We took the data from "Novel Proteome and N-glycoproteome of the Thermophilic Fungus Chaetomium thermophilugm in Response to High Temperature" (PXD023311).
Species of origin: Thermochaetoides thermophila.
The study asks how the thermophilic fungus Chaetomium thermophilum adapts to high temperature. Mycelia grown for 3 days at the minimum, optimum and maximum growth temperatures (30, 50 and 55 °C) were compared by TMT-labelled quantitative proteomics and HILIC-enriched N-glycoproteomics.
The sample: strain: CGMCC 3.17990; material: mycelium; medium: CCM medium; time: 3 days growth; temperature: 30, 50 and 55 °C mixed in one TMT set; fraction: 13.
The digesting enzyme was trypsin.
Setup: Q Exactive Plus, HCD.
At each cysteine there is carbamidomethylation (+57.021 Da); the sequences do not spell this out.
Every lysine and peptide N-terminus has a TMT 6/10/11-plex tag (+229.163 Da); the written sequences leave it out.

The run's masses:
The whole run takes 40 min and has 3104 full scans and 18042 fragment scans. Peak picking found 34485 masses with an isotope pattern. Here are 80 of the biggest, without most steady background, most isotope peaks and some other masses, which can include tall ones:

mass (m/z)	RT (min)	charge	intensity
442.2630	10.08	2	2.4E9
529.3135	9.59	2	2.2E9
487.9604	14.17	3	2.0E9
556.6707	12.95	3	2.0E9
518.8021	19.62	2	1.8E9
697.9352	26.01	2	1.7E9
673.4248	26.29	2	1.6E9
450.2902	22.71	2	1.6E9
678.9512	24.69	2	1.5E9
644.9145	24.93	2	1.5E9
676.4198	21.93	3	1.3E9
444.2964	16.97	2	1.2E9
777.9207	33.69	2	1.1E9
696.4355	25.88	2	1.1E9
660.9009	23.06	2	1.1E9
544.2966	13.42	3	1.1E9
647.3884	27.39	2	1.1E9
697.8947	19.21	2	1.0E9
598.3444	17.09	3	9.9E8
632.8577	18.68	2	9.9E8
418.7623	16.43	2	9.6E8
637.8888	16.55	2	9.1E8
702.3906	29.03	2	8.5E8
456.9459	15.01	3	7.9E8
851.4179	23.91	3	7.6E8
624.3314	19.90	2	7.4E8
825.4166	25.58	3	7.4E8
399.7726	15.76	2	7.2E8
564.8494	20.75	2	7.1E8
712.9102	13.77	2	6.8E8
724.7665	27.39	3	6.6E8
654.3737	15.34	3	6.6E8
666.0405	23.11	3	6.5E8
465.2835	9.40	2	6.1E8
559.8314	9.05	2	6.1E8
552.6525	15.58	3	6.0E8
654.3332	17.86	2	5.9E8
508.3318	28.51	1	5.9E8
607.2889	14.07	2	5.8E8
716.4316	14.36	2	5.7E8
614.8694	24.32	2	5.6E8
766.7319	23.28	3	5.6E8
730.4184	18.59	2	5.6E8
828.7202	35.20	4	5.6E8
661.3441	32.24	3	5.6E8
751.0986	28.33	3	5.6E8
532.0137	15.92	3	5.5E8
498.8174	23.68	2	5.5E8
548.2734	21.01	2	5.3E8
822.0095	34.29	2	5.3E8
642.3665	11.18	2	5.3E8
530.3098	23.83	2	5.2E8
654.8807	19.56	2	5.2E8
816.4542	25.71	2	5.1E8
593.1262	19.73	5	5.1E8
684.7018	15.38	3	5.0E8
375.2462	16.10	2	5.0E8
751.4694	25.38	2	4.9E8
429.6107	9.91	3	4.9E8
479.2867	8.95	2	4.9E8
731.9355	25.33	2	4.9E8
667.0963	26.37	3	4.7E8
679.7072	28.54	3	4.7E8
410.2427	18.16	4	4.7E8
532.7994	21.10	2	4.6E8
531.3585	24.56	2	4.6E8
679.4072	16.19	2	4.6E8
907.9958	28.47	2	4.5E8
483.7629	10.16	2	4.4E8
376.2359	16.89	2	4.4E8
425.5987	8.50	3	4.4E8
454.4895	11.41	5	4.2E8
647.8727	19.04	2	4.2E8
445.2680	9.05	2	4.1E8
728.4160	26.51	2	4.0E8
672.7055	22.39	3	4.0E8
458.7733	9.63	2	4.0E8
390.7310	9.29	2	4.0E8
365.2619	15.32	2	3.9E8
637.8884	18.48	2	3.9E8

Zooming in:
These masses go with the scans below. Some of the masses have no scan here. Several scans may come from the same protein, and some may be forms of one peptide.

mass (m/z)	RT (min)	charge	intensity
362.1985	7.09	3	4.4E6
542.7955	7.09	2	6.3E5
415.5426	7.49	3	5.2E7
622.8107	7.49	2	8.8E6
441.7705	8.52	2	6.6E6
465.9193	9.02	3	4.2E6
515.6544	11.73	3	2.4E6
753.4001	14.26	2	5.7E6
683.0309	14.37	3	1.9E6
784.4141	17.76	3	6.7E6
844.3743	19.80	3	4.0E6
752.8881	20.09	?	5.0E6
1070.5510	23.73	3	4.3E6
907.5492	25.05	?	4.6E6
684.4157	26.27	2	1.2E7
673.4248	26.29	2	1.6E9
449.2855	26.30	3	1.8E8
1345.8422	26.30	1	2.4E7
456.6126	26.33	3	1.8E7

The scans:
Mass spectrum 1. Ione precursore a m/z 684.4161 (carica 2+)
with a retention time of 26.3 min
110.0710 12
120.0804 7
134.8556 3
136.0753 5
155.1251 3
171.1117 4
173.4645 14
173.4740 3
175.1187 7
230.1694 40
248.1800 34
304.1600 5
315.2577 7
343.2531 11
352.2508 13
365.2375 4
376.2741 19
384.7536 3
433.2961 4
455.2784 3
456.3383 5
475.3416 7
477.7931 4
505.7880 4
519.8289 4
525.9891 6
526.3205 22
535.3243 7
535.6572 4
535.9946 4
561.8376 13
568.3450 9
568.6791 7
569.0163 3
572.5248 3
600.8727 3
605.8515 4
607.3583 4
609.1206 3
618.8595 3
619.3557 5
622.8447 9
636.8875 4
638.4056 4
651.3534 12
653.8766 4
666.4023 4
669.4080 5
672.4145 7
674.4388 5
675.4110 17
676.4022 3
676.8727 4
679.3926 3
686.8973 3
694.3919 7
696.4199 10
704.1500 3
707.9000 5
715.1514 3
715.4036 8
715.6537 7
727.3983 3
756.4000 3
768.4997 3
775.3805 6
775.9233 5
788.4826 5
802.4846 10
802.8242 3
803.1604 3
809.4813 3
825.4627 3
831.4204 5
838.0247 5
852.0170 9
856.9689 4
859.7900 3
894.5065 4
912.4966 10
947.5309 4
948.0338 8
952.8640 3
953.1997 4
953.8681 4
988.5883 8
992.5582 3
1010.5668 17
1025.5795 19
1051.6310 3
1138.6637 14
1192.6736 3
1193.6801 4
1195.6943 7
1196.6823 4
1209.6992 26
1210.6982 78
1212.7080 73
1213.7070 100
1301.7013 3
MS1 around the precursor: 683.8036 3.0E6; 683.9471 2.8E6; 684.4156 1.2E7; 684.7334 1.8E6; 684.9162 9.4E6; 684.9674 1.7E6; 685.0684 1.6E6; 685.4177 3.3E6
Peak assignments:
m/z 230.1694: whole tag
m/z 1025.5795: y7
m/z 376.2741: y1
m/z 675.4110: precursor-18(2+)
m/z 343.2531: b1
m/z 912.4966: y6
m/z 694.3919: b4
m/z 315.2577: a1
m/z 456.3383: b2
m/z 674.4388: y4
m/z 666.4023: a4
m/z 433.2961: y2
m/z 825.4627: y5
m/z 992.5582: b7
Candidate peptides:
- LLSELQGK, carrying a sodium ion in place of a proton (+21.982 Da) at an undetermined site - uncertain, 40%
- none of these - uncertain, 60%
Source protein: 60S acidic ribosomal protein P2-like protein (CTHT_0009060, G0S079, Chaetomium thermophilum), if the peptide is right

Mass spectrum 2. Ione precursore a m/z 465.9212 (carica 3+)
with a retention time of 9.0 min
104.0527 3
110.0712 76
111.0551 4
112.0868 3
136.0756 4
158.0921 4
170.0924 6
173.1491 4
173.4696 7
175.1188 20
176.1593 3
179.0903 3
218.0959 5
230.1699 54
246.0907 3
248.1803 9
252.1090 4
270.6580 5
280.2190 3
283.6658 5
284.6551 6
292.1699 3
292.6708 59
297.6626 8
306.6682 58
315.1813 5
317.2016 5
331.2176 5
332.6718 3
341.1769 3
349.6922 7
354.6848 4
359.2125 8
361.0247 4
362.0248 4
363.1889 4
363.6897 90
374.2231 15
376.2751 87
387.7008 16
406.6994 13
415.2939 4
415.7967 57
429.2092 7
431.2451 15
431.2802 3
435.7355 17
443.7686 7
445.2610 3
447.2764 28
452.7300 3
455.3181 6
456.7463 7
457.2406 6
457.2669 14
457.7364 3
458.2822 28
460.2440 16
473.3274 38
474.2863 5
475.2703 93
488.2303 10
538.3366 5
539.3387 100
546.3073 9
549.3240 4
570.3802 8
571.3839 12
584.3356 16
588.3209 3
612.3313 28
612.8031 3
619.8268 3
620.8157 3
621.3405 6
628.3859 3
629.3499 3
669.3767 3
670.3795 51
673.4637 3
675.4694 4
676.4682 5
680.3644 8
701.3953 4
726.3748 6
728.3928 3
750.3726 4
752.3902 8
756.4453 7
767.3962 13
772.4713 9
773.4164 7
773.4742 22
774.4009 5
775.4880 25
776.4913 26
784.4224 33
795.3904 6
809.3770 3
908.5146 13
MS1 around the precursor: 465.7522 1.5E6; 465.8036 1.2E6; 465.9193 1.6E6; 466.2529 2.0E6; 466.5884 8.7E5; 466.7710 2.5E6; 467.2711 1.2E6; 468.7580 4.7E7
Peak assignments:
m/z 539.3387: y2
m/z 475.2703: b3
m/z 363.6897: b5(2+)
m/z 376.2751: y1
m/z 110.0712: immonium H
m/z 306.6682: b4(2+)
m/z 230.1699: whole tag
m/z 670.3795: y3
m/z 784.4224: y4
m/z 447.2764: a3
m/z 612.3313: b4
m/z 460.2440: precursor-17(3+)
m/z 584.3356: a4
m/z 374.2231: b2
m/z 767.3962: y4-17
m/z 297.6626: b4-18(2+)
m/z 429.2092: b6(2+)
m/z 726.3748: b5
m/z 218.0959: internal NM-28
m/z 317.2016: b1
m/z 136.0756: immonium Y
m/z 252.1090: internal HN
m/z 354.6848: b5-18(2+)
m/z 452.7300: y5-17(2+)
m/z 104.0527: immonium M
m/z 246.0907: internal NM
Candidate peptides:
- SGTHNMYK - secure, 99%
Source protein: 60S ribosomal protein L20 (CTHT_0056900, G0SCE2, Chaetomium thermophilum)

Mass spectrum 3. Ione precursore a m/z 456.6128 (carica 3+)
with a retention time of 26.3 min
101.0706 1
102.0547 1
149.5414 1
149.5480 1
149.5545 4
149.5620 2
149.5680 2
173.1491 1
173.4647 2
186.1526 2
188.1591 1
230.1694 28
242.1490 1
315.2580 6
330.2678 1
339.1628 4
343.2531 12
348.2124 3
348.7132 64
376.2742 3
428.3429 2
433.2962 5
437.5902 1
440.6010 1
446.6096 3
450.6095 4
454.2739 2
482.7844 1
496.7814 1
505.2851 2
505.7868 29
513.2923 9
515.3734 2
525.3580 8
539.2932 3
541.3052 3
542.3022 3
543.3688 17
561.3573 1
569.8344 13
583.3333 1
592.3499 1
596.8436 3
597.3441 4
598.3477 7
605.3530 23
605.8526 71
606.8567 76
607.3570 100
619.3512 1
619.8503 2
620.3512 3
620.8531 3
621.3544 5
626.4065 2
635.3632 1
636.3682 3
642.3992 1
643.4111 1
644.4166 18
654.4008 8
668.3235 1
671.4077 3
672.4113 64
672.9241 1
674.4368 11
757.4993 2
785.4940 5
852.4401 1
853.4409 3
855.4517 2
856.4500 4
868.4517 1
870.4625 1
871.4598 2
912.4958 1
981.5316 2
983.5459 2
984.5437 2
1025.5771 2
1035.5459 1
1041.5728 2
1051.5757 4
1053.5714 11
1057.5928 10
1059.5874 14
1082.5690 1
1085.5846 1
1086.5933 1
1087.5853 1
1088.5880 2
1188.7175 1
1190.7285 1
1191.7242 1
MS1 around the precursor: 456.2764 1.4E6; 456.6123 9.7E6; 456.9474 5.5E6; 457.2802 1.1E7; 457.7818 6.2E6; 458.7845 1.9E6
Peak assignments: -
Candidate peptides: unassigned

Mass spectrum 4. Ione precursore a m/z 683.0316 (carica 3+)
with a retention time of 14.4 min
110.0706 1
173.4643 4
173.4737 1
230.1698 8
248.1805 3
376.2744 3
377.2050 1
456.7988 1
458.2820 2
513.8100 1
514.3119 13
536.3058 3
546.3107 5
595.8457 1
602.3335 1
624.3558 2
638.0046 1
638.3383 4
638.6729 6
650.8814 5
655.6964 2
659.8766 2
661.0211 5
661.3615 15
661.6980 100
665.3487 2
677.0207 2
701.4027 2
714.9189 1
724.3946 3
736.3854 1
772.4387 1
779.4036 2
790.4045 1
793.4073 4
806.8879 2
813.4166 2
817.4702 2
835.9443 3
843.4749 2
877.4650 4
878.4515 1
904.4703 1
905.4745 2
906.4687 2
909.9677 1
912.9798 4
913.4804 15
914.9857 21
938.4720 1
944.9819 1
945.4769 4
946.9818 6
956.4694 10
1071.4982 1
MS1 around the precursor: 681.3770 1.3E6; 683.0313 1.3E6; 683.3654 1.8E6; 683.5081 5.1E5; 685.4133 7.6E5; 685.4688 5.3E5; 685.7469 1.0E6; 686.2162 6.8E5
Peak assignments:
m/z 661.6980: precursor-64(3+)
m/z 956.4694: y6
m/z 230.1698: whole tag
m/z 546.3107: b5(2+)
m/z 793.4073: y5
m/z 376.2744: y1
m/z 536.3058: y2
m/z 835.9443: y10(2+)
m/z 665.3487: y3
m/z 779.4036: y9(2+)
m/z 736.3854: y4
m/z 377.2050: b1
m/z 1071.4982: y7
Candidate peptides:
- M[Oxidation]LKEDYGAECK - probable, 90%
Source protein: Putative pre-mRNA splicing protein (CTHT_0006330, G0RYD8, Chaetomium thermophilum)
Apparently also in the isolation window: AATEVAQTDLPPTHPIR [z=3] - b4 602.3335, b5 701.4027, b6 772.4387, y7 817.4702

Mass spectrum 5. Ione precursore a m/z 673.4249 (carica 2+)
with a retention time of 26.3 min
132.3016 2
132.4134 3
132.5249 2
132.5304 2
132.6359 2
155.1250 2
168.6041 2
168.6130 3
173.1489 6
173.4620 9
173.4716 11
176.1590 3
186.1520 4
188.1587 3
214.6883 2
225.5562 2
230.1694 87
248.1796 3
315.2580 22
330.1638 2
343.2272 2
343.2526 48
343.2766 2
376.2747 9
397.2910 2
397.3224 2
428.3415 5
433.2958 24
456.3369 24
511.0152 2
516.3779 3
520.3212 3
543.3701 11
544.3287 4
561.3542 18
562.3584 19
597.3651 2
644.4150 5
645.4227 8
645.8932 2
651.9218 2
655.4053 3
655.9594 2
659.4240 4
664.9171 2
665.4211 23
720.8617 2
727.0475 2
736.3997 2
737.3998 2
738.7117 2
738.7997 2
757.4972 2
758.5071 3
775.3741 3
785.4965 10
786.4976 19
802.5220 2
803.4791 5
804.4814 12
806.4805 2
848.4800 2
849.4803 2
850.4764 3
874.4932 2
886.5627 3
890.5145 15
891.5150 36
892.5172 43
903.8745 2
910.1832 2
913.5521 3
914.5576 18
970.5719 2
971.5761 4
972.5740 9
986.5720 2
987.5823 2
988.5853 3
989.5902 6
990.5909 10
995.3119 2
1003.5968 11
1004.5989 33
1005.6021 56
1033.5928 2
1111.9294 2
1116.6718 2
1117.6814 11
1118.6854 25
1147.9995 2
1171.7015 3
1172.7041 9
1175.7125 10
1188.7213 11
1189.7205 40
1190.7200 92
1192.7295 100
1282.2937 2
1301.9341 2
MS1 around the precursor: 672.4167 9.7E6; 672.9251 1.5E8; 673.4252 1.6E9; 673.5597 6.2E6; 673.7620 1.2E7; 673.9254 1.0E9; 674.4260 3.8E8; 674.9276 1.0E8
Peak assignments:
m/z 230.1694: whole tag
m/z 343.2526: b1
m/z 456.3369: b2
m/z 433.2958: y2
m/z 315.2580: a1
m/z 561.3542: y3
m/z 890.5145: y6
m/z 1003.5968: y7
m/z 543.3701: b3
m/z 785.4965: b5
m/z 376.2747: y1
m/z 428.3415: a2
m/z 803.4791: y5
m/z 544.3287: y3-17
m/z 913.5521: b6
m/z 970.5719: b7
m/z 330.1638: internal LSE
m/z 664.9171: precursor-17(2+)
m/z 986.5720: y7-17
m/z 757.4972: a5
Candidate peptides:
- LLSELQGK - secure, 99%
Source protein: 60S acidic ribosomal protein P2-like protein (CTHT_0009060, G0S079, Chaetomium thermophilum)

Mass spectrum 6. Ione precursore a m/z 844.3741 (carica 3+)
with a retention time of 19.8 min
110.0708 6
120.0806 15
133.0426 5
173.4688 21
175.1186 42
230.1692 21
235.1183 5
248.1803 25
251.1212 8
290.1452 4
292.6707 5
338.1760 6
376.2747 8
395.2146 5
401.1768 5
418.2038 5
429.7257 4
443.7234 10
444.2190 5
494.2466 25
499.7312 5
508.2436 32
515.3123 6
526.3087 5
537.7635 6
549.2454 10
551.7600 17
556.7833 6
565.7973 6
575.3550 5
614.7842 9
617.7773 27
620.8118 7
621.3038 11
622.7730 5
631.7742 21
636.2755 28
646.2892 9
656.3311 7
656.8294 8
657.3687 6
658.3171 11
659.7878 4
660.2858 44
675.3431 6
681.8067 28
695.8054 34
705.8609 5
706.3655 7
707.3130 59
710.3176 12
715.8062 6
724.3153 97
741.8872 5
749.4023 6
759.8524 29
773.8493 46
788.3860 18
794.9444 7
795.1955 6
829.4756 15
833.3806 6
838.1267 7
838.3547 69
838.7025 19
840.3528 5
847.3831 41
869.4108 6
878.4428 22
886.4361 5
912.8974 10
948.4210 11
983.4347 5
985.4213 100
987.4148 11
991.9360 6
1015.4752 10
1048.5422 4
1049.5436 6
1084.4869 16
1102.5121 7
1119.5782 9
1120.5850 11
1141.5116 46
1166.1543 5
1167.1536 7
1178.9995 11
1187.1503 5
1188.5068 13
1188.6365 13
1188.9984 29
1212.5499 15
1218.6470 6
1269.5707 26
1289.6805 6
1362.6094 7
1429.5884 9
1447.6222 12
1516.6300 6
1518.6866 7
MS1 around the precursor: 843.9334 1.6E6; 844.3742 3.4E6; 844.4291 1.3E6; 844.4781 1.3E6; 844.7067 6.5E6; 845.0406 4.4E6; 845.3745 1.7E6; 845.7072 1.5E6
Peak assignments:
m/z 985.4213: y8
m/z 724.3153: b11(2+)
m/z 838.3547: y7
m/z 707.3130: y6
m/z 773.8493: b12(2+)
m/z 1141.5116: y10
m/z 660.2858: b9(2+)
m/z 175.1186: y1
m/z 847.3831: b13(2+)
m/z 695.8054: b10(2+)
m/z 508.2436: b6(2+)
m/z 636.2755: y5
m/z 1269.5707: y12
m/z 230.1692: whole tag
m/z 631.7742: b8(2+)
m/z 838.7025: precursor-17(3+)
m/z 551.7600: b7(2+)
m/z 1084.4869: y9
m/z 120.0806: immonium F
m/z 1212.5499: y11
m/z 1447.6222: b11
m/z 658.3171: b3-17
m/z 1178.9995: b19(2+)
m/z 948.4210: b15(2+)
m/z 912.8974: b14(2+)
m/z 443.7234: b5(2+)
m/z 1015.4752: b6
m/z 549.2454: y4
m/z 1429.5884: y13
m/z 1102.5121: b7
m/z 1516.6300: y14
m/z 715.8062: b11-17(2+)
m/z 338.1760: b3(2+)
m/z 675.3431: b3
m/z 869.4108: b5-17
m/z 991.9360: b16(2+)
m/z 515.3123: b2
m/z 622.7730: b8-18(2+)
m/z 401.1768: y3-17
m/z 133.0426: immonium C(cam)
m/z 499.7312: b6-17(2+)
m/z 418.2038: y3
m/z 886.4361: b5
m/z 290.1452: y2
Candidate peptides:
- RECPNESCGAGVFMASMQDR - secure, 99%
Source protein: 40S ribosomal protein S27a-like protein (CTHT_0018840, G0S2X5, Chaetomium thermophilum)

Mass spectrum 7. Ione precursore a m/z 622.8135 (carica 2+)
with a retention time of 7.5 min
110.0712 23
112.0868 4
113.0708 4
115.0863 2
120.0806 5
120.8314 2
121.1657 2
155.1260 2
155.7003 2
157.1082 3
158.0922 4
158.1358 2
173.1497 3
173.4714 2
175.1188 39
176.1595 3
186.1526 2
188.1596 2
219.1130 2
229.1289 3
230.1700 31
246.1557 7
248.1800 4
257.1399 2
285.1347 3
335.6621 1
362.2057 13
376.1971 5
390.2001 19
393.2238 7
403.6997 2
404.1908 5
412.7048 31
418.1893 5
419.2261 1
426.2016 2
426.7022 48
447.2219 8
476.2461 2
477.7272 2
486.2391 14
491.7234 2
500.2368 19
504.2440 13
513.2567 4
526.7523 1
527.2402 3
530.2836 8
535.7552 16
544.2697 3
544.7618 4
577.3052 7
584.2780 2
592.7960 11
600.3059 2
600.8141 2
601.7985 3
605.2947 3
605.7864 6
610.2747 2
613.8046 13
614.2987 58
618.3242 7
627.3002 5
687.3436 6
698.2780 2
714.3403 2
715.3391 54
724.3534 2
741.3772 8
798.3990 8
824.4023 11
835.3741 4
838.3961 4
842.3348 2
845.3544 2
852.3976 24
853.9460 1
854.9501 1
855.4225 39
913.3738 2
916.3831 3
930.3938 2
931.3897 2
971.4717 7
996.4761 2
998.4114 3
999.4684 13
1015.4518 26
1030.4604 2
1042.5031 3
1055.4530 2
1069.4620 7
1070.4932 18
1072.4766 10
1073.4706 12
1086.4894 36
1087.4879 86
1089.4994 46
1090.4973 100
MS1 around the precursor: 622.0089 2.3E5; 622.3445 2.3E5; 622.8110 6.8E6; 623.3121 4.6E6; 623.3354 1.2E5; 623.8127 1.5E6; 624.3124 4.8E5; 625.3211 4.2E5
Peak assignments:
m/z 614.2987: precursor-17(2+)
m/z 715.3391: b5
m/z 426.7022: b6(2+)
m/z 175.1188: y1
m/z 855.4225: y8
m/z 230.1700: whole tag
m/z 852.3976: b6
m/z 110.0712: immonium H
m/z 500.2368: b7(2+)
m/z 390.2001: b1
m/z 1070.4932: b8
m/z 535.7552: b8(2+)
m/z 504.2440: b3
m/z 613.8046: precursor-18(2+)
m/z 362.2057: a1
m/z 999.4684: b7
m/z 824.4023: a6
m/z 798.3990: y7
m/z 530.2836: y4
m/z 741.3772: y6
m/z 447.2219: b2
m/z 246.1557: y2
m/z 393.2238: y3
m/z 971.4717: a7
m/z 687.3436: a5
m/z 120.0806: immonium F
m/z 627.3002: y5-17
m/z 418.1893: b6-17(2+)
m/z 376.1971: y3-17
m/z 838.3961: y8-17
m/z 513.2567: y4-17
m/z 158.0922: y1-17
m/z 112.0868: immonium R-17
m/z 835.3741: b6-17
m/z 1042.5031: a8
m/z 285.1347: internal HF
m/z 527.2402: b8-17(2+)
m/z 157.1082: y1-18
m/z 229.1289: y2-17
m/z 491.7234: b7-17(2+)
m/z 476.2461: a3
m/z 219.1130: internal FA
m/z 257.1399: internal HF-28
m/z 724.3534: y6-17
m/z 526.7523: b8-18(2+)
m/z 419.2261: a2
Candidate peptides:
- CGGPNHFAR - probable, 90%
Source protein: CCHC-type domain-containing protein (CTHT_0047210, G0S9U5, Chaetomium thermophilum)

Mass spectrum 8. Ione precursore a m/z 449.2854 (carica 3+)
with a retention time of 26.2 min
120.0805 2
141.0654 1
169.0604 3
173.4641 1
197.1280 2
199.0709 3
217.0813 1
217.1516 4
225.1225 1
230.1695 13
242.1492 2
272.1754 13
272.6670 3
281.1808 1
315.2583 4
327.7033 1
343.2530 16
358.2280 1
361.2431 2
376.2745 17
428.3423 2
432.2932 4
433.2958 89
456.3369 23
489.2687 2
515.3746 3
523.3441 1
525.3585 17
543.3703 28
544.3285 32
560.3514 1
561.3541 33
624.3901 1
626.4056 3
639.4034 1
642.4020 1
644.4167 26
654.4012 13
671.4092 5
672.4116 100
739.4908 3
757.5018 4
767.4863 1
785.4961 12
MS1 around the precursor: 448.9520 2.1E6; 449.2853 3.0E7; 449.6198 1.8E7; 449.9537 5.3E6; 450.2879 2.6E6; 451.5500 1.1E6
The same neutral mass as scan 5, at another charge and at about the same time. Recurring here: that scan's b1, b2, b3, b5, y1, y2 and y3.
Peak assignments:
m/z 672.4116: b4
m/z 433.2958: y2
m/z 561.3541: y3
m/z 544.3285: y3-17
m/z 543.3703: b3
m/z 644.4167: a4
m/z 456.3369: b2
m/z 525.3585: b3-18
m/z 376.2745: y1
m/z 343.2530: b1
m/z 654.4012: b4-18
m/z 230.1695: whole tag
m/z 785.4961: b5
m/z 315.2583: a1
m/z 217.1516: y2(2+)
m/z 757.5018: a5
m/z 515.3746: a3
m/z 272.6670: y3-17(2+)
m/z 199.0709: internal SE-18
m/z 428.3423: a2
m/z 242.1492: internal LQ
m/z 217.0813: internal SE
m/z 767.4863: b5-18
m/z 281.1808: y3(2+)
Candidate peptides:
- LLSELQGK - secure, 99%
Source protein: 60S acidic ribosomal protein P2-like protein (CTHT_0009060, G0S079, Chaetomium thermophilum)

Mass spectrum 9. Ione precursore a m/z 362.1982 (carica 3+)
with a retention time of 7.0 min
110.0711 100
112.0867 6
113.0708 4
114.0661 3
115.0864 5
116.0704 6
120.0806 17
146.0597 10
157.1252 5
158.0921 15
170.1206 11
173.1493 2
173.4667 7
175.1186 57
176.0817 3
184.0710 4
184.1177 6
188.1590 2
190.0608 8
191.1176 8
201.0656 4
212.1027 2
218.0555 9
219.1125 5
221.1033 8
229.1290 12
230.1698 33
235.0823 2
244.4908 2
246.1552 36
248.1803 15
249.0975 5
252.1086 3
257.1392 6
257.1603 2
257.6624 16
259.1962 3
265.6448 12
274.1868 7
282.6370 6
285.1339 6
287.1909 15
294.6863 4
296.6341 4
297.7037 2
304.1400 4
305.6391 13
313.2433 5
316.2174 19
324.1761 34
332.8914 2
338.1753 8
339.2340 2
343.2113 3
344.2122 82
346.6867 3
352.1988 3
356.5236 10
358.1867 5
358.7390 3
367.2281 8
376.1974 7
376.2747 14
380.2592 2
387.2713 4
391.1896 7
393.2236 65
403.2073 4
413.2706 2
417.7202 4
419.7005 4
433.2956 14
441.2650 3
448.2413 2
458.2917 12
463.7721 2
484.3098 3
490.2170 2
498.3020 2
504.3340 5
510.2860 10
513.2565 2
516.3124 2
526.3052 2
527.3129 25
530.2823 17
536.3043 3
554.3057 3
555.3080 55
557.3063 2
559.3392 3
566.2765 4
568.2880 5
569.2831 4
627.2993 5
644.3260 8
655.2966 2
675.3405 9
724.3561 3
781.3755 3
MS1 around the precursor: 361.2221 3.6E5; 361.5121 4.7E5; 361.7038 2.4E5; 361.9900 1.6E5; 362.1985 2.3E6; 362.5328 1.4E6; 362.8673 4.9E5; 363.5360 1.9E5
Compared with scan 7, the neutral mass is about 160.04 Da lighter. Recurring here: scan 7's y1, y2, y3 and y4. Moved by the same mass, divided by the ion's charge: that scan's b2 to 287.1909 (b1 here), b3 to 344.2122 (b2 here), b5 to 555.3080 (b4 here), b6(2+) to 346.6867 (b5(2+) here).
Peak assignments:
m/z 110.0711: immonium H
m/z 344.2122: b2
m/z 393.2236: y3
m/z 175.1186: y1
m/z 555.3080: b4
m/z 246.1552: y2
m/z 230.1698: whole tag
m/z 527.3129: a4
m/z 316.2174: a2
m/z 120.0806: immonium F
m/z 530.2823: y4
m/z 287.1909: b1
m/z 158.0921: y1-17
m/z 265.6448: y4(2+)
m/z 229.1290: y2-17
m/z 356.5236: precursor-17(3+)
m/z 675.3405: b5-17
m/z 644.3260: y5
m/z 338.1753: b5-17(2+)
m/z 191.1176: internal FA-28
m/z 376.1974: y3-17
m/z 391.1896: y7-17(2+)
m/z 112.0867: immonium R-17
m/z 285.1339: internal HF
m/z 257.1392: internal HF-28
m/z 627.2993: y5-17
m/z 219.1125: internal FA
m/z 724.3561: y6-17
m/z 259.1962: a1
m/z 252.1086: internal NH
m/z 781.3755: y7-17
m/z 441.2650: b3
m/z 346.6867: b5(2+)
m/z 513.2565: y4-17
m/z 413.2706: a3
m/z 212.1027: internal PN
Candidate peptides:
- GGPNHFAR - secure, 99%
Source protein: CCHC-type domain-containing protein (CTHT_0047210, G0S9U5, Chaetomium thermophilum)

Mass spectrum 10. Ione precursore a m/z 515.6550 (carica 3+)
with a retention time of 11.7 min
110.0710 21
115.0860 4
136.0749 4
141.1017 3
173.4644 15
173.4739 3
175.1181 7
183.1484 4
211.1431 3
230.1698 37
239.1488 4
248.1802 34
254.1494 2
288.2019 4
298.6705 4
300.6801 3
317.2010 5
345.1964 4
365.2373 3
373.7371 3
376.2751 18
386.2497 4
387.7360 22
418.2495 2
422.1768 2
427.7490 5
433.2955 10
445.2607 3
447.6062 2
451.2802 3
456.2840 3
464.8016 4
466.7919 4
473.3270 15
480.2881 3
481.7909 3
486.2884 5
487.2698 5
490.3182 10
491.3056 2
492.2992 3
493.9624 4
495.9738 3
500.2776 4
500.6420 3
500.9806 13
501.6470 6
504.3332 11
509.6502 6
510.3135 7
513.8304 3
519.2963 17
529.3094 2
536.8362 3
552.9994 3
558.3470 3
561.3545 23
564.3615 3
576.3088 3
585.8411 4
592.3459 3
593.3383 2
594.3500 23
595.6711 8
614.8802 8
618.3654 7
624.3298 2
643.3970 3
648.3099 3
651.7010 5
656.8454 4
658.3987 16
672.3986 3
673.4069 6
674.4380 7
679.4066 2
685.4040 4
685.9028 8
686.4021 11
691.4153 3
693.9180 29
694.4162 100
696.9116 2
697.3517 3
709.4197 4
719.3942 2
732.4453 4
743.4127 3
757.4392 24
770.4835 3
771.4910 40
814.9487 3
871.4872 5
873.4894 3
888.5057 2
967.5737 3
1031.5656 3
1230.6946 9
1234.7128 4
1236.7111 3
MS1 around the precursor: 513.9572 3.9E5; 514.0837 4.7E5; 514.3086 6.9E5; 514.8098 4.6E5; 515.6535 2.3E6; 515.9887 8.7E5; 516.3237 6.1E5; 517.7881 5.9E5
Peak assignments:
m/z 771.4910: y5
m/z 230.1698: whole tag
m/z 757.4392: b5-17
m/z 561.3545: y3
m/z 387.7360: b5(2+)
m/z 376.2751: y1
m/z 519.2963: b3
m/z 490.3182: y2
m/z 614.8802: y9(2+)
m/z 674.4380: y4
m/z 618.3654: b4
m/z 509.6502: precursor-18(3+)
m/z 427.7490: b6-17(2+)
m/z 317.2010: b1
m/z 386.2497: y5(2+)
m/z 513.8304: y7(2+)
m/z 564.3615: y8(2+)
m/z 967.5737: b7-17
m/z 418.2495: b2
m/z 491.3056: a3
Candidate peptides:
- STTVRPLANK - secure, 99%
Source protein: DNA polymerase V-like protein (CTHT_0059310, G0SD85, Chaetomium thermophilum)

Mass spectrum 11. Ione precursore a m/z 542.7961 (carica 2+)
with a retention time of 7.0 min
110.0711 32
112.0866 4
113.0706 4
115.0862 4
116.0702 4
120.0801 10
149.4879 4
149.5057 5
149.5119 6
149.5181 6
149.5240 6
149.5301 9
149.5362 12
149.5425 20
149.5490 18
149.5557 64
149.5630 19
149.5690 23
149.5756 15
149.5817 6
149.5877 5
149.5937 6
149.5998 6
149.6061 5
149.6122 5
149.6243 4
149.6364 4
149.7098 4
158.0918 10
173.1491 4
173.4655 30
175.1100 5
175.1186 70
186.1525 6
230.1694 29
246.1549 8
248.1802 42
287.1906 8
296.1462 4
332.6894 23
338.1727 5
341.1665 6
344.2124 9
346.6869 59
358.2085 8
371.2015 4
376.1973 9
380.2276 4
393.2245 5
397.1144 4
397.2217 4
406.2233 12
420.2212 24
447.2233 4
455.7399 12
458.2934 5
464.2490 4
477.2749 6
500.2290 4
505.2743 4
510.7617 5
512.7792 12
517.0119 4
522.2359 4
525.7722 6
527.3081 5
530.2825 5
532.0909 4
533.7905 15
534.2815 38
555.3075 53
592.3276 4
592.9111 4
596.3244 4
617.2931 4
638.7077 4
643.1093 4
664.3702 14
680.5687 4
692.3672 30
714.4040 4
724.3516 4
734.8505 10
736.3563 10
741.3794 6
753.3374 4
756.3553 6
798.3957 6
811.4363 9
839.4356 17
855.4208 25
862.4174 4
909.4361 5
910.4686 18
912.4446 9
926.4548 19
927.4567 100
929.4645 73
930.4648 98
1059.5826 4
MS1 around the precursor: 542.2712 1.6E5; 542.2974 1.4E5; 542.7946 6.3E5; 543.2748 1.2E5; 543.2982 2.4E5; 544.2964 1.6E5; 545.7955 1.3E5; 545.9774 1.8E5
The same neutral mass as scan 9, at another charge and at about the same time. Recurring here: that scan's b1, b2, b4, b5(2+), y1, y2, y3 and y4.
Peak assignments:
m/z 175.1186: y1
m/z 346.6869: b5(2+)
m/z 555.3075: b4
m/z 534.2815: precursor-17(2+)
m/z 110.0711: immonium H
m/z 692.3672: b5
m/z 230.1694: whole tag
m/z 420.2212: b6(2+)
m/z 910.4686: b7
m/z 839.4356: b6
m/z 533.7905: precursor-18(2+)
m/z 664.3702: a5
m/z 455.7399: b7(2+)
m/z 158.0918: y1-17
m/z 120.0801: immonium F
m/z 376.1973: y3-17
m/z 811.4363: a6
m/z 344.2124: b2
m/z 287.1906: b1
m/z 246.1549: y2
m/z 798.3957: y7
m/z 741.3794: y6
m/z 393.2245: y3
m/z 338.1727: b5-17(2+)
m/z 530.2825: y4
m/z 112.0866: immonium R-17
m/z 724.3516: y6-17
m/z 447.2233: b7-17(2+)
Candidate peptides:
- GGPNHFAR - secure, 98%
Source protein: CCHC-type domain-containing protein (CTHT_0047210, G0S9U5, Chaetomium thermophilum)

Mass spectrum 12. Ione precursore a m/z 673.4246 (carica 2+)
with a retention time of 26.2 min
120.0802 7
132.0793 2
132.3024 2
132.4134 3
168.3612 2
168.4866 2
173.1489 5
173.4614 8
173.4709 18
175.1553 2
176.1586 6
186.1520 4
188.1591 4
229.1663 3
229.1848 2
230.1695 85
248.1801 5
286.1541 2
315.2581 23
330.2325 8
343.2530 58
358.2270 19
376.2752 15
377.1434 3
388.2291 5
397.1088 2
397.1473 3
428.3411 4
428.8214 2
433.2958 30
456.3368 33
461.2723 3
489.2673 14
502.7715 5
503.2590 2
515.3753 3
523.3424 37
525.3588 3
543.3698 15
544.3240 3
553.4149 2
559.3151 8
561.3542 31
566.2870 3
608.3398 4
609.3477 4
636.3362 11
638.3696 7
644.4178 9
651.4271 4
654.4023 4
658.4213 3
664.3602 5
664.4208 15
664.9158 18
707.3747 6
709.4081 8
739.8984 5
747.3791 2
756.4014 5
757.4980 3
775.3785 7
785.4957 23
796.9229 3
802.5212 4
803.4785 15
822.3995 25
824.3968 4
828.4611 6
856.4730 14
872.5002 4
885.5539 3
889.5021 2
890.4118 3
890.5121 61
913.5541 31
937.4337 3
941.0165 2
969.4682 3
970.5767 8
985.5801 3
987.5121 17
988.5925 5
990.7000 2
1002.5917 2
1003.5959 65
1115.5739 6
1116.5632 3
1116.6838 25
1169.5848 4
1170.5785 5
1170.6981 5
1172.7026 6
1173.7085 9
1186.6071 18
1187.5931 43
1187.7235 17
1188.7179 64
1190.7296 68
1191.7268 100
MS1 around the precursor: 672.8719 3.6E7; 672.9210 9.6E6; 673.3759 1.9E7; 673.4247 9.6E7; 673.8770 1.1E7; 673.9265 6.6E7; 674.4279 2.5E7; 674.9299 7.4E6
The same neutral mass as scan 8, at another charge and at about the same time. Recurring here: scan 8's b1, b2, b3, b5, y1, y2 and y3.
Peak assignments:
m/z 230.1695: whole tag
m/z 1003.5959: y7
m/z 890.5121: y6
m/z 343.2530: b1
m/z 456.3368: b2
m/z 561.3542: y3
m/z 913.5541: b6
m/z 433.2958: y2
m/z 785.4957: b5
m/z 315.2581: a1
m/z 664.9158: precursor-17(2+)
m/z 664.4208: precursor-18(2+)
m/z 543.3698: b3
m/z 376.2752: y1
m/z 803.4785: y5
m/z 970.5767: b7
m/z 428.3411: a2
m/z 654.4023: b4-18
m/z 872.5002: y6-18
m/z 885.5539: a6
m/z 757.4980: a5
m/z 544.3240: y3-17
m/z 525.3588: b3-18
m/z 985.5801: y7-18
m/z 515.3753: a3
Candidate peptides:
- LLSELQGK - secure, 99%
Source protein: 60S acidic ribosomal protein P2-like protein (CTHT_0009060, G0S079, Chaetomium thermophilum)
Apparently also in the isolation window: QMFADFK [z=2] - b2 489.2673, y2 523.3424, b3 636.3362, y3 638.3696, b4 707.3747, y4 709.4081, b5 822.3995, y5 856.4730, b6 969.4682, y6 987.5121

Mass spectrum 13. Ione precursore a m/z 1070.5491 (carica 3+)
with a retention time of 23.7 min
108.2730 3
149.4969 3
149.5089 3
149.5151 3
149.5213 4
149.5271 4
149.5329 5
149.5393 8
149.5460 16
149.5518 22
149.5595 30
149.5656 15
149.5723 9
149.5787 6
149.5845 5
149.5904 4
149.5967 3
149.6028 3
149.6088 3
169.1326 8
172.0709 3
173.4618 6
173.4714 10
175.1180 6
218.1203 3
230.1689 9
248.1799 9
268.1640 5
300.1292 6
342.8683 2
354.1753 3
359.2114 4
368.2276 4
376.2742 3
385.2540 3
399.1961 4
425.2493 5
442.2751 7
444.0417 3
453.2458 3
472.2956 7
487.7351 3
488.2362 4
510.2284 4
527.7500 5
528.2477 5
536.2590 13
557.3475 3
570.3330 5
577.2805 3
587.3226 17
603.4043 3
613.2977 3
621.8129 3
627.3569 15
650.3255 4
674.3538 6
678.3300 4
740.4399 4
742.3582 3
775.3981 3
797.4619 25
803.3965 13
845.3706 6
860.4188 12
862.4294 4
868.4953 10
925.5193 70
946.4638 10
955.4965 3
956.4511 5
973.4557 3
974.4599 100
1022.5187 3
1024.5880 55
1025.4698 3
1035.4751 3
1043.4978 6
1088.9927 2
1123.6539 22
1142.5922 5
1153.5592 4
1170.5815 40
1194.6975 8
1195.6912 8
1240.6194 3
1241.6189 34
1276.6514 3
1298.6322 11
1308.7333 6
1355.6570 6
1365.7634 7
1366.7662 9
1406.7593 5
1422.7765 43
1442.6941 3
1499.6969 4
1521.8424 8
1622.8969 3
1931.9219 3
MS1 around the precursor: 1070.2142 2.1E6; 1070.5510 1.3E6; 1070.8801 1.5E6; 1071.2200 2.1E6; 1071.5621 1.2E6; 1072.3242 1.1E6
Peak assignments:
m/z 974.4599: b7
m/z 925.5193: y11
m/z 1024.5880: y12
m/z 1422.7765: y17
m/z 1170.5815: b9
m/z 1241.6189: b10
m/z 797.4619: y9
m/z 1123.6539: y13
m/z 587.3226: b3
m/z 627.3569: y7
m/z 803.3965: b5
m/z 860.4188: b6
m/z 1298.6322: b11
m/z 868.4953: y10
m/z 946.4638: a7
m/z 230.1689: whole tag
m/z 1366.7662: y16 13C
m/z 1195.6912: y14 13C
m/z 1521.8424: y18
m/z 1194.6975: y14
m/z 1365.7634: y16
m/z 442.2751: y4
m/z 472.2956: b2
m/z 175.1180: y1
m/z 300.1292: internal GGNA
m/z 1308.7333: y15
m/z 674.3538: b4
m/z 1355.6570: b12
m/z 570.3330: y6
m/z 268.1640: internal PVA
m/z 956.4511: b7-18
m/z 1142.5922: a9
m/z 425.2493: y4-17
m/z 740.4399: y8
m/z 1153.5592: b9-17
m/z 368.2276: y3-17
m/z 359.2114: b1
m/z 1622.8969: y19
m/z 172.0709: internal GN
m/z 775.3981: a5
m/z 1442.6941: b13
m/z 385.2540: y3
Candidate peptides:
- ELDSEGNPVAGGSGSTVGGNAVVGAGLGGAGPIR selected as M+1 - secure, 99%
Source protein: Putative pre-mRNA splicing protein (CTHT_0006330, G0RYD8, Chaetomium thermophilum)

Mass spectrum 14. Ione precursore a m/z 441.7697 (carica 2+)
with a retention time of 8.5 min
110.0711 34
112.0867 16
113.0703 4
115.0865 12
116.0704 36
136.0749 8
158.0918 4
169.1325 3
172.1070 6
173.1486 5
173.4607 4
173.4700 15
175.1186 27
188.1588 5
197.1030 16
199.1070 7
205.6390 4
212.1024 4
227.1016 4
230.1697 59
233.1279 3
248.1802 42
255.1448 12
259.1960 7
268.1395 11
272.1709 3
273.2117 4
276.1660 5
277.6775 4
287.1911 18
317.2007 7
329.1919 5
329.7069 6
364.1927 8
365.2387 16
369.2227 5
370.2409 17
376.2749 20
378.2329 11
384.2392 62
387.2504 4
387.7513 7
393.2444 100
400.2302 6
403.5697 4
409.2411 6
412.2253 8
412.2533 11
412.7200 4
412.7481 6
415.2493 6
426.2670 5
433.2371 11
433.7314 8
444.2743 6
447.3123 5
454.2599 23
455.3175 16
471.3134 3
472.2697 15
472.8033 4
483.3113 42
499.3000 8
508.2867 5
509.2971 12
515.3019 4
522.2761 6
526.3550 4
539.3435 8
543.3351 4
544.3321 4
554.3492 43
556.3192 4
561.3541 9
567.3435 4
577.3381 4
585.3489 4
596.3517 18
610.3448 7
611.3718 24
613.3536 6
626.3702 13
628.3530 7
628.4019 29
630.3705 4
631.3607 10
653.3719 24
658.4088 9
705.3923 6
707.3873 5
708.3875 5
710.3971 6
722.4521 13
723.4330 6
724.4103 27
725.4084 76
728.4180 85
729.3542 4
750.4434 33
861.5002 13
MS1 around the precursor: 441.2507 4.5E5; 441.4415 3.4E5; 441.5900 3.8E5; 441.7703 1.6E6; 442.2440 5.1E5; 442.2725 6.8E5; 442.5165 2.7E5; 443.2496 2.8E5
Peak assignments:
m/z 384.2392: b2
m/z 230.1697: whole tag
m/z 554.3492: b4
m/z 483.3113: b3
m/z 116.0704: y1
m/z 750.4434: b6-17
m/z 611.3718: b5
m/z 596.3517: y6
m/z 287.1911: b1
m/z 112.0867: immonium R-17
m/z 455.3175: a3
m/z 255.1448: y2-17
m/z 499.3000: y5
m/z 259.1960: a1
m/z 400.2302: y4
m/z 329.1919: y3
m/z 526.3550: a4
m/z 272.1709: y2
Candidate peptides:
- GPVAGRP - secure, 99%
Source protein: CCHC-type domain-containing protein (CTHT_0047210, G0S9U5, Chaetomium thermophilum)

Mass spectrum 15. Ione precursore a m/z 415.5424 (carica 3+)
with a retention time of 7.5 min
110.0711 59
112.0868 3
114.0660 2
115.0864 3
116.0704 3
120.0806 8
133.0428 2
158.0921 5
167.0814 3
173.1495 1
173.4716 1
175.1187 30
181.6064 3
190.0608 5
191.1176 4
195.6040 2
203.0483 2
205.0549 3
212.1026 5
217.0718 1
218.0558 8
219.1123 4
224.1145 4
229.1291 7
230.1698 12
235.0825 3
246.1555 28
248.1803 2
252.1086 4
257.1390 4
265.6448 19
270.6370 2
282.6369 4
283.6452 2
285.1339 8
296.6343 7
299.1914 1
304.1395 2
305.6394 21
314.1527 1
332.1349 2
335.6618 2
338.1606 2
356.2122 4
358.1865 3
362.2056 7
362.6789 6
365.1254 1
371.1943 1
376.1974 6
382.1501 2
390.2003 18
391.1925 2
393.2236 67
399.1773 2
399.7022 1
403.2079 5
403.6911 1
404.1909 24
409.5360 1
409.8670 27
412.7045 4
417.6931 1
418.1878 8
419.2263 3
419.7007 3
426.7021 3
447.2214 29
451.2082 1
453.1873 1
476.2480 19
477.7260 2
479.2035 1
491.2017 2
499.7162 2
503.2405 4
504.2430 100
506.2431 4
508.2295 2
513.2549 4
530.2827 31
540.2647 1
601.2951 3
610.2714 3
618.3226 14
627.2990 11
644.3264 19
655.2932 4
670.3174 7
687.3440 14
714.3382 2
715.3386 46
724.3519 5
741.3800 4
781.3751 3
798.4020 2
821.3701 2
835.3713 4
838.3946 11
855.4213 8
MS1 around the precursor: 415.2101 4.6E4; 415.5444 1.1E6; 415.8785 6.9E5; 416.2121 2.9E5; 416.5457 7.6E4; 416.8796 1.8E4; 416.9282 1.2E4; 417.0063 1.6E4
Same neutral mass as scan 7, in a different charge state and at about the same time. Shared peaks include that scan's b6(2+), y1, y2, y3, y4, y6, y7 and y8.
Peak assignments:
m/z 504.2430: b3
m/z 393.2236: y3
m/z 110.0711: immonium H
m/z 715.3386: b5
m/z 530.2827: y4
m/z 175.1187: y1
m/z 447.2214: b2
m/z 246.1555: y2
m/z 409.8670: precursor-17(3+)
m/z 476.2480: a3
m/z 265.6448: y4(2+)
m/z 644.3264: y5
m/z 390.2003: b1
m/z 687.3440: a5
m/z 230.1698: whole tag
m/z 627.2990: y5-17
m/z 838.3946: y8-17
m/z 418.1878: b6-17(2+)
m/z 120.0806: immonium F
m/z 285.1339: internal HF
m/z 855.4213: y8
m/z 229.1291: y2-17
m/z 362.2056: a1
m/z 362.6789: y6-17(2+)
m/z 376.1974: y3-17
m/z 158.0921: y1-17
m/z 212.1026: internal PN
m/z 724.3519: y6-17
m/z 835.3713: b6-17
m/z 513.2549: y4-17
m/z 257.1390: internal HF-28
m/z 224.1145: internal NH-28
m/z 219.1123: internal FA
m/z 252.1086: internal NH
m/z 191.1176: internal FA-28
m/z 741.3800: y6
m/z 419.2263: a2
m/z 112.0868: immonium R-17
m/z 419.7007: y8-17(2+)
m/z 781.3751: y7-17
m/z 426.7021: b6(2+)
m/z 601.2951: b4
m/z 391.1925: y7-17(2+)
m/z 399.1773: internal NHF
m/z 798.4020: y7
m/z 133.0428: immonium C(cam)
m/z 371.1943: y6(2+)
m/z 399.7022: y7(2+)
m/z 417.6931: b6-18(2+)
m/z 314.1527: y5-17(2+)
m/z 409.5360: precursor-18(3+)
Candidate peptides:
- CGGPNHFAR - secure, 99%
Source protein: CCHC-type domain-containing protein (CTHT_0047210, G0S9U5, Chaetomium thermophilum)

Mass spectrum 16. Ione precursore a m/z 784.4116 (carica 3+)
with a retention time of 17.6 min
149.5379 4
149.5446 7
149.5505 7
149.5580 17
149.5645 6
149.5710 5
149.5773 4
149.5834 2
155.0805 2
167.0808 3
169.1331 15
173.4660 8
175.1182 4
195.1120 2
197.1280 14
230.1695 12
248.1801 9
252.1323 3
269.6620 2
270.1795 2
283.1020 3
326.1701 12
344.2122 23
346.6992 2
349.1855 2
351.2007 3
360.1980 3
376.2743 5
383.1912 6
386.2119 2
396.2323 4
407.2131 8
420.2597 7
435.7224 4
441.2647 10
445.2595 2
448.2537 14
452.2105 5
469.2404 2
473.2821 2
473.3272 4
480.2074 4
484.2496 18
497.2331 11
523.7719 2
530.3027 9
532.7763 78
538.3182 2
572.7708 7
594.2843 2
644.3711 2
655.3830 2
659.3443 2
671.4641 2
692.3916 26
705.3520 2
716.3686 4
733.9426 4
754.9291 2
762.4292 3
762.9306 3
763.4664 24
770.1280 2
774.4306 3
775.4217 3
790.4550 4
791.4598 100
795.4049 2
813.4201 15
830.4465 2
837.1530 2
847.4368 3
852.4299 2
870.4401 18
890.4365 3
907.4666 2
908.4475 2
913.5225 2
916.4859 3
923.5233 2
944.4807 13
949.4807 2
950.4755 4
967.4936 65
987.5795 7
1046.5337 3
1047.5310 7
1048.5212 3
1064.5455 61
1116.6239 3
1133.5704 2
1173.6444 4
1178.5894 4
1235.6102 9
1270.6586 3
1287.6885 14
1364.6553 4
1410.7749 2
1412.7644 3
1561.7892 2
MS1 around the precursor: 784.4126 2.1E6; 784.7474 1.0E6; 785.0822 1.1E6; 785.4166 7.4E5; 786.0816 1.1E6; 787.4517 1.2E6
Peak assignments:
m/z 791.4598: b6
m/z 532.7763: y11(2+)
m/z 967.4936: y10
m/z 1064.5455: y11
m/z 692.3916: b5
m/z 763.4664: a6
m/z 344.2122: b1
m/z 484.2496: y10(2+)
m/z 870.4401: y9
m/z 813.4201: y8
m/z 169.1331: internal VP-28
m/z 448.2537: internal PPPGV
m/z 1287.6885: b11
m/z 197.1280: internal VP
m/z 230.1695: whole tag
m/z 326.1701: internal PVE
m/z 497.2331: internal PVEGN
m/z 441.2647: b2
m/z 530.3027: y5
m/z 1235.6102: y13
m/z 407.2131: y8(2+)
m/z 987.5795: b8
m/z 383.1912: internal PVEG
m/z 1364.6553: y14
m/z 175.1182: y1
m/z 950.4755: y10-17
m/z 1178.5894: y12
m/z 1173.6444: b10
m/z 716.3686: y7
m/z 435.7224: y9(2+)
m/z 1046.5337: y11-18
m/z 360.1980: y3
m/z 1116.6239: b9
m/z 1270.6586: b11-17
m/z 252.1323: internal PPG
m/z 351.2007: internal PPGV
m/z 774.4306: b6-17
m/z 907.4666: y19(2+)
m/z 538.3182: b3
m/z 852.4299: y9-18
m/z 349.1855: internal PPPG
m/z 195.1120: internal PP
m/z 523.7719: y11-18(2+)
m/z 795.4049: y8-18
m/z 949.4807: y10-18
m/z 594.2843: internal PVEGNP
m/z 155.0805: internal PG
m/z 659.3443: y6
m/z 473.2821: y4
Candidate peptides:
- NPPPGVPVEGNPPGPGEGLGQR - secure, 99%
Source protein: Pyridoxamine 5'-phosphate oxidase Alr4036 family FMN-binding domain-containing protein (CTHT_0030110, G0S3P3, Chaetomium thermophilum)

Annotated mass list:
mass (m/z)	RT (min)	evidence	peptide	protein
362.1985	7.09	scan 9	GGPNHFAR	CCHC-type domain-containing protein (G0S9U5)
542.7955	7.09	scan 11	GGPNHFAR	CCHC-type domain-containing protein (G0S9U5)
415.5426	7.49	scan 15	CGGPNHFAR	CCHC-type domain-containing protein (G0S9U5)
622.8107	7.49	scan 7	CGGPNHFAR	CCHC-type domain-containing protein (G0S9U5)
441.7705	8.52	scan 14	GPVAGRP	CCHC-type domain-containing protein (G0S9U5)
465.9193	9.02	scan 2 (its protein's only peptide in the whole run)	SGTHNMYK	60S ribosomal protein L20 (G0SCE2) (rests on one peptide)
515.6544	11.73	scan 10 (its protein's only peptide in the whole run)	STTVRPLANK	DNA polymerase V-like protein (G0SD85) (rests on one peptide)
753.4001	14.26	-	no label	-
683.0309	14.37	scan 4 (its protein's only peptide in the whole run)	M[Oxidation]LKEDYGAECK	Putative pre-mRNA splicing protein (G0RYD8) (rests on one peptide)
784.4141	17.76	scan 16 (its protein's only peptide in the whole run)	NPPPGVPVEGNPPGPGEGLGQR	Pyridoxamine 5'-phosphate oxidase Alr4036 family FMN-binding domain-containing protein (G0S3P3) (rests on one peptide)
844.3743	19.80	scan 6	RECPNESCGAGVFMASMQDR	40S ribosomal protein S27a-like protein (G0S2X5)
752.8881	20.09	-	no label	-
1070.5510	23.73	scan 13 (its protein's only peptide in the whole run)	ELDSEGNPVAGGSGSTVGGNAVVGAGLGGAGPIR selected as M+1	Putative pre-mRNA splicing protein (G0RYD8) (rests on one peptide)
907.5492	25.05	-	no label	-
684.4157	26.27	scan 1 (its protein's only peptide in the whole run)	LLSELQGK and a sodium ion in place of a proton (+21.982 Da), position not fixed by the fragments (only a guess)	60S acidic ribosomal protein P2-like protein (G0S079), if the peptide is right (rests on one peptide)
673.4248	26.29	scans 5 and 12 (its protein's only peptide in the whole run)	LLSELQGK	60S acidic ribosomal protein P2-like protein (G0S079) (rests on one peptide)
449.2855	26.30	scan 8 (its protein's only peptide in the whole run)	LLSELQGK	60S acidic ribosomal protein P2-like protein (G0S079) (rests on one peptide)
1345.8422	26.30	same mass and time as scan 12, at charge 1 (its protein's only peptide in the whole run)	LLSELQGK	60S acidic ribosomal protein P2-like protein (G0S079) (rests on one peptide)
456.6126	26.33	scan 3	no label	-

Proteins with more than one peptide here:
- Scans 4 and 13: 2 peptides of Putative pre-mRNA splicing protein (CTHT_0006330, G0RYD8, Chaetomium thermophilum). These scans cover residues 35-45 and 162-195 of its 395 residues.
- Scans 7, 9, 11, 14 and 15: 3 peptides of CCHC-type domain-containing protein (CTHT_0047210, G0S9U5, Chaetomium thermophilum). These scans cover residues 62-68 and 87-95 of its 156 residues.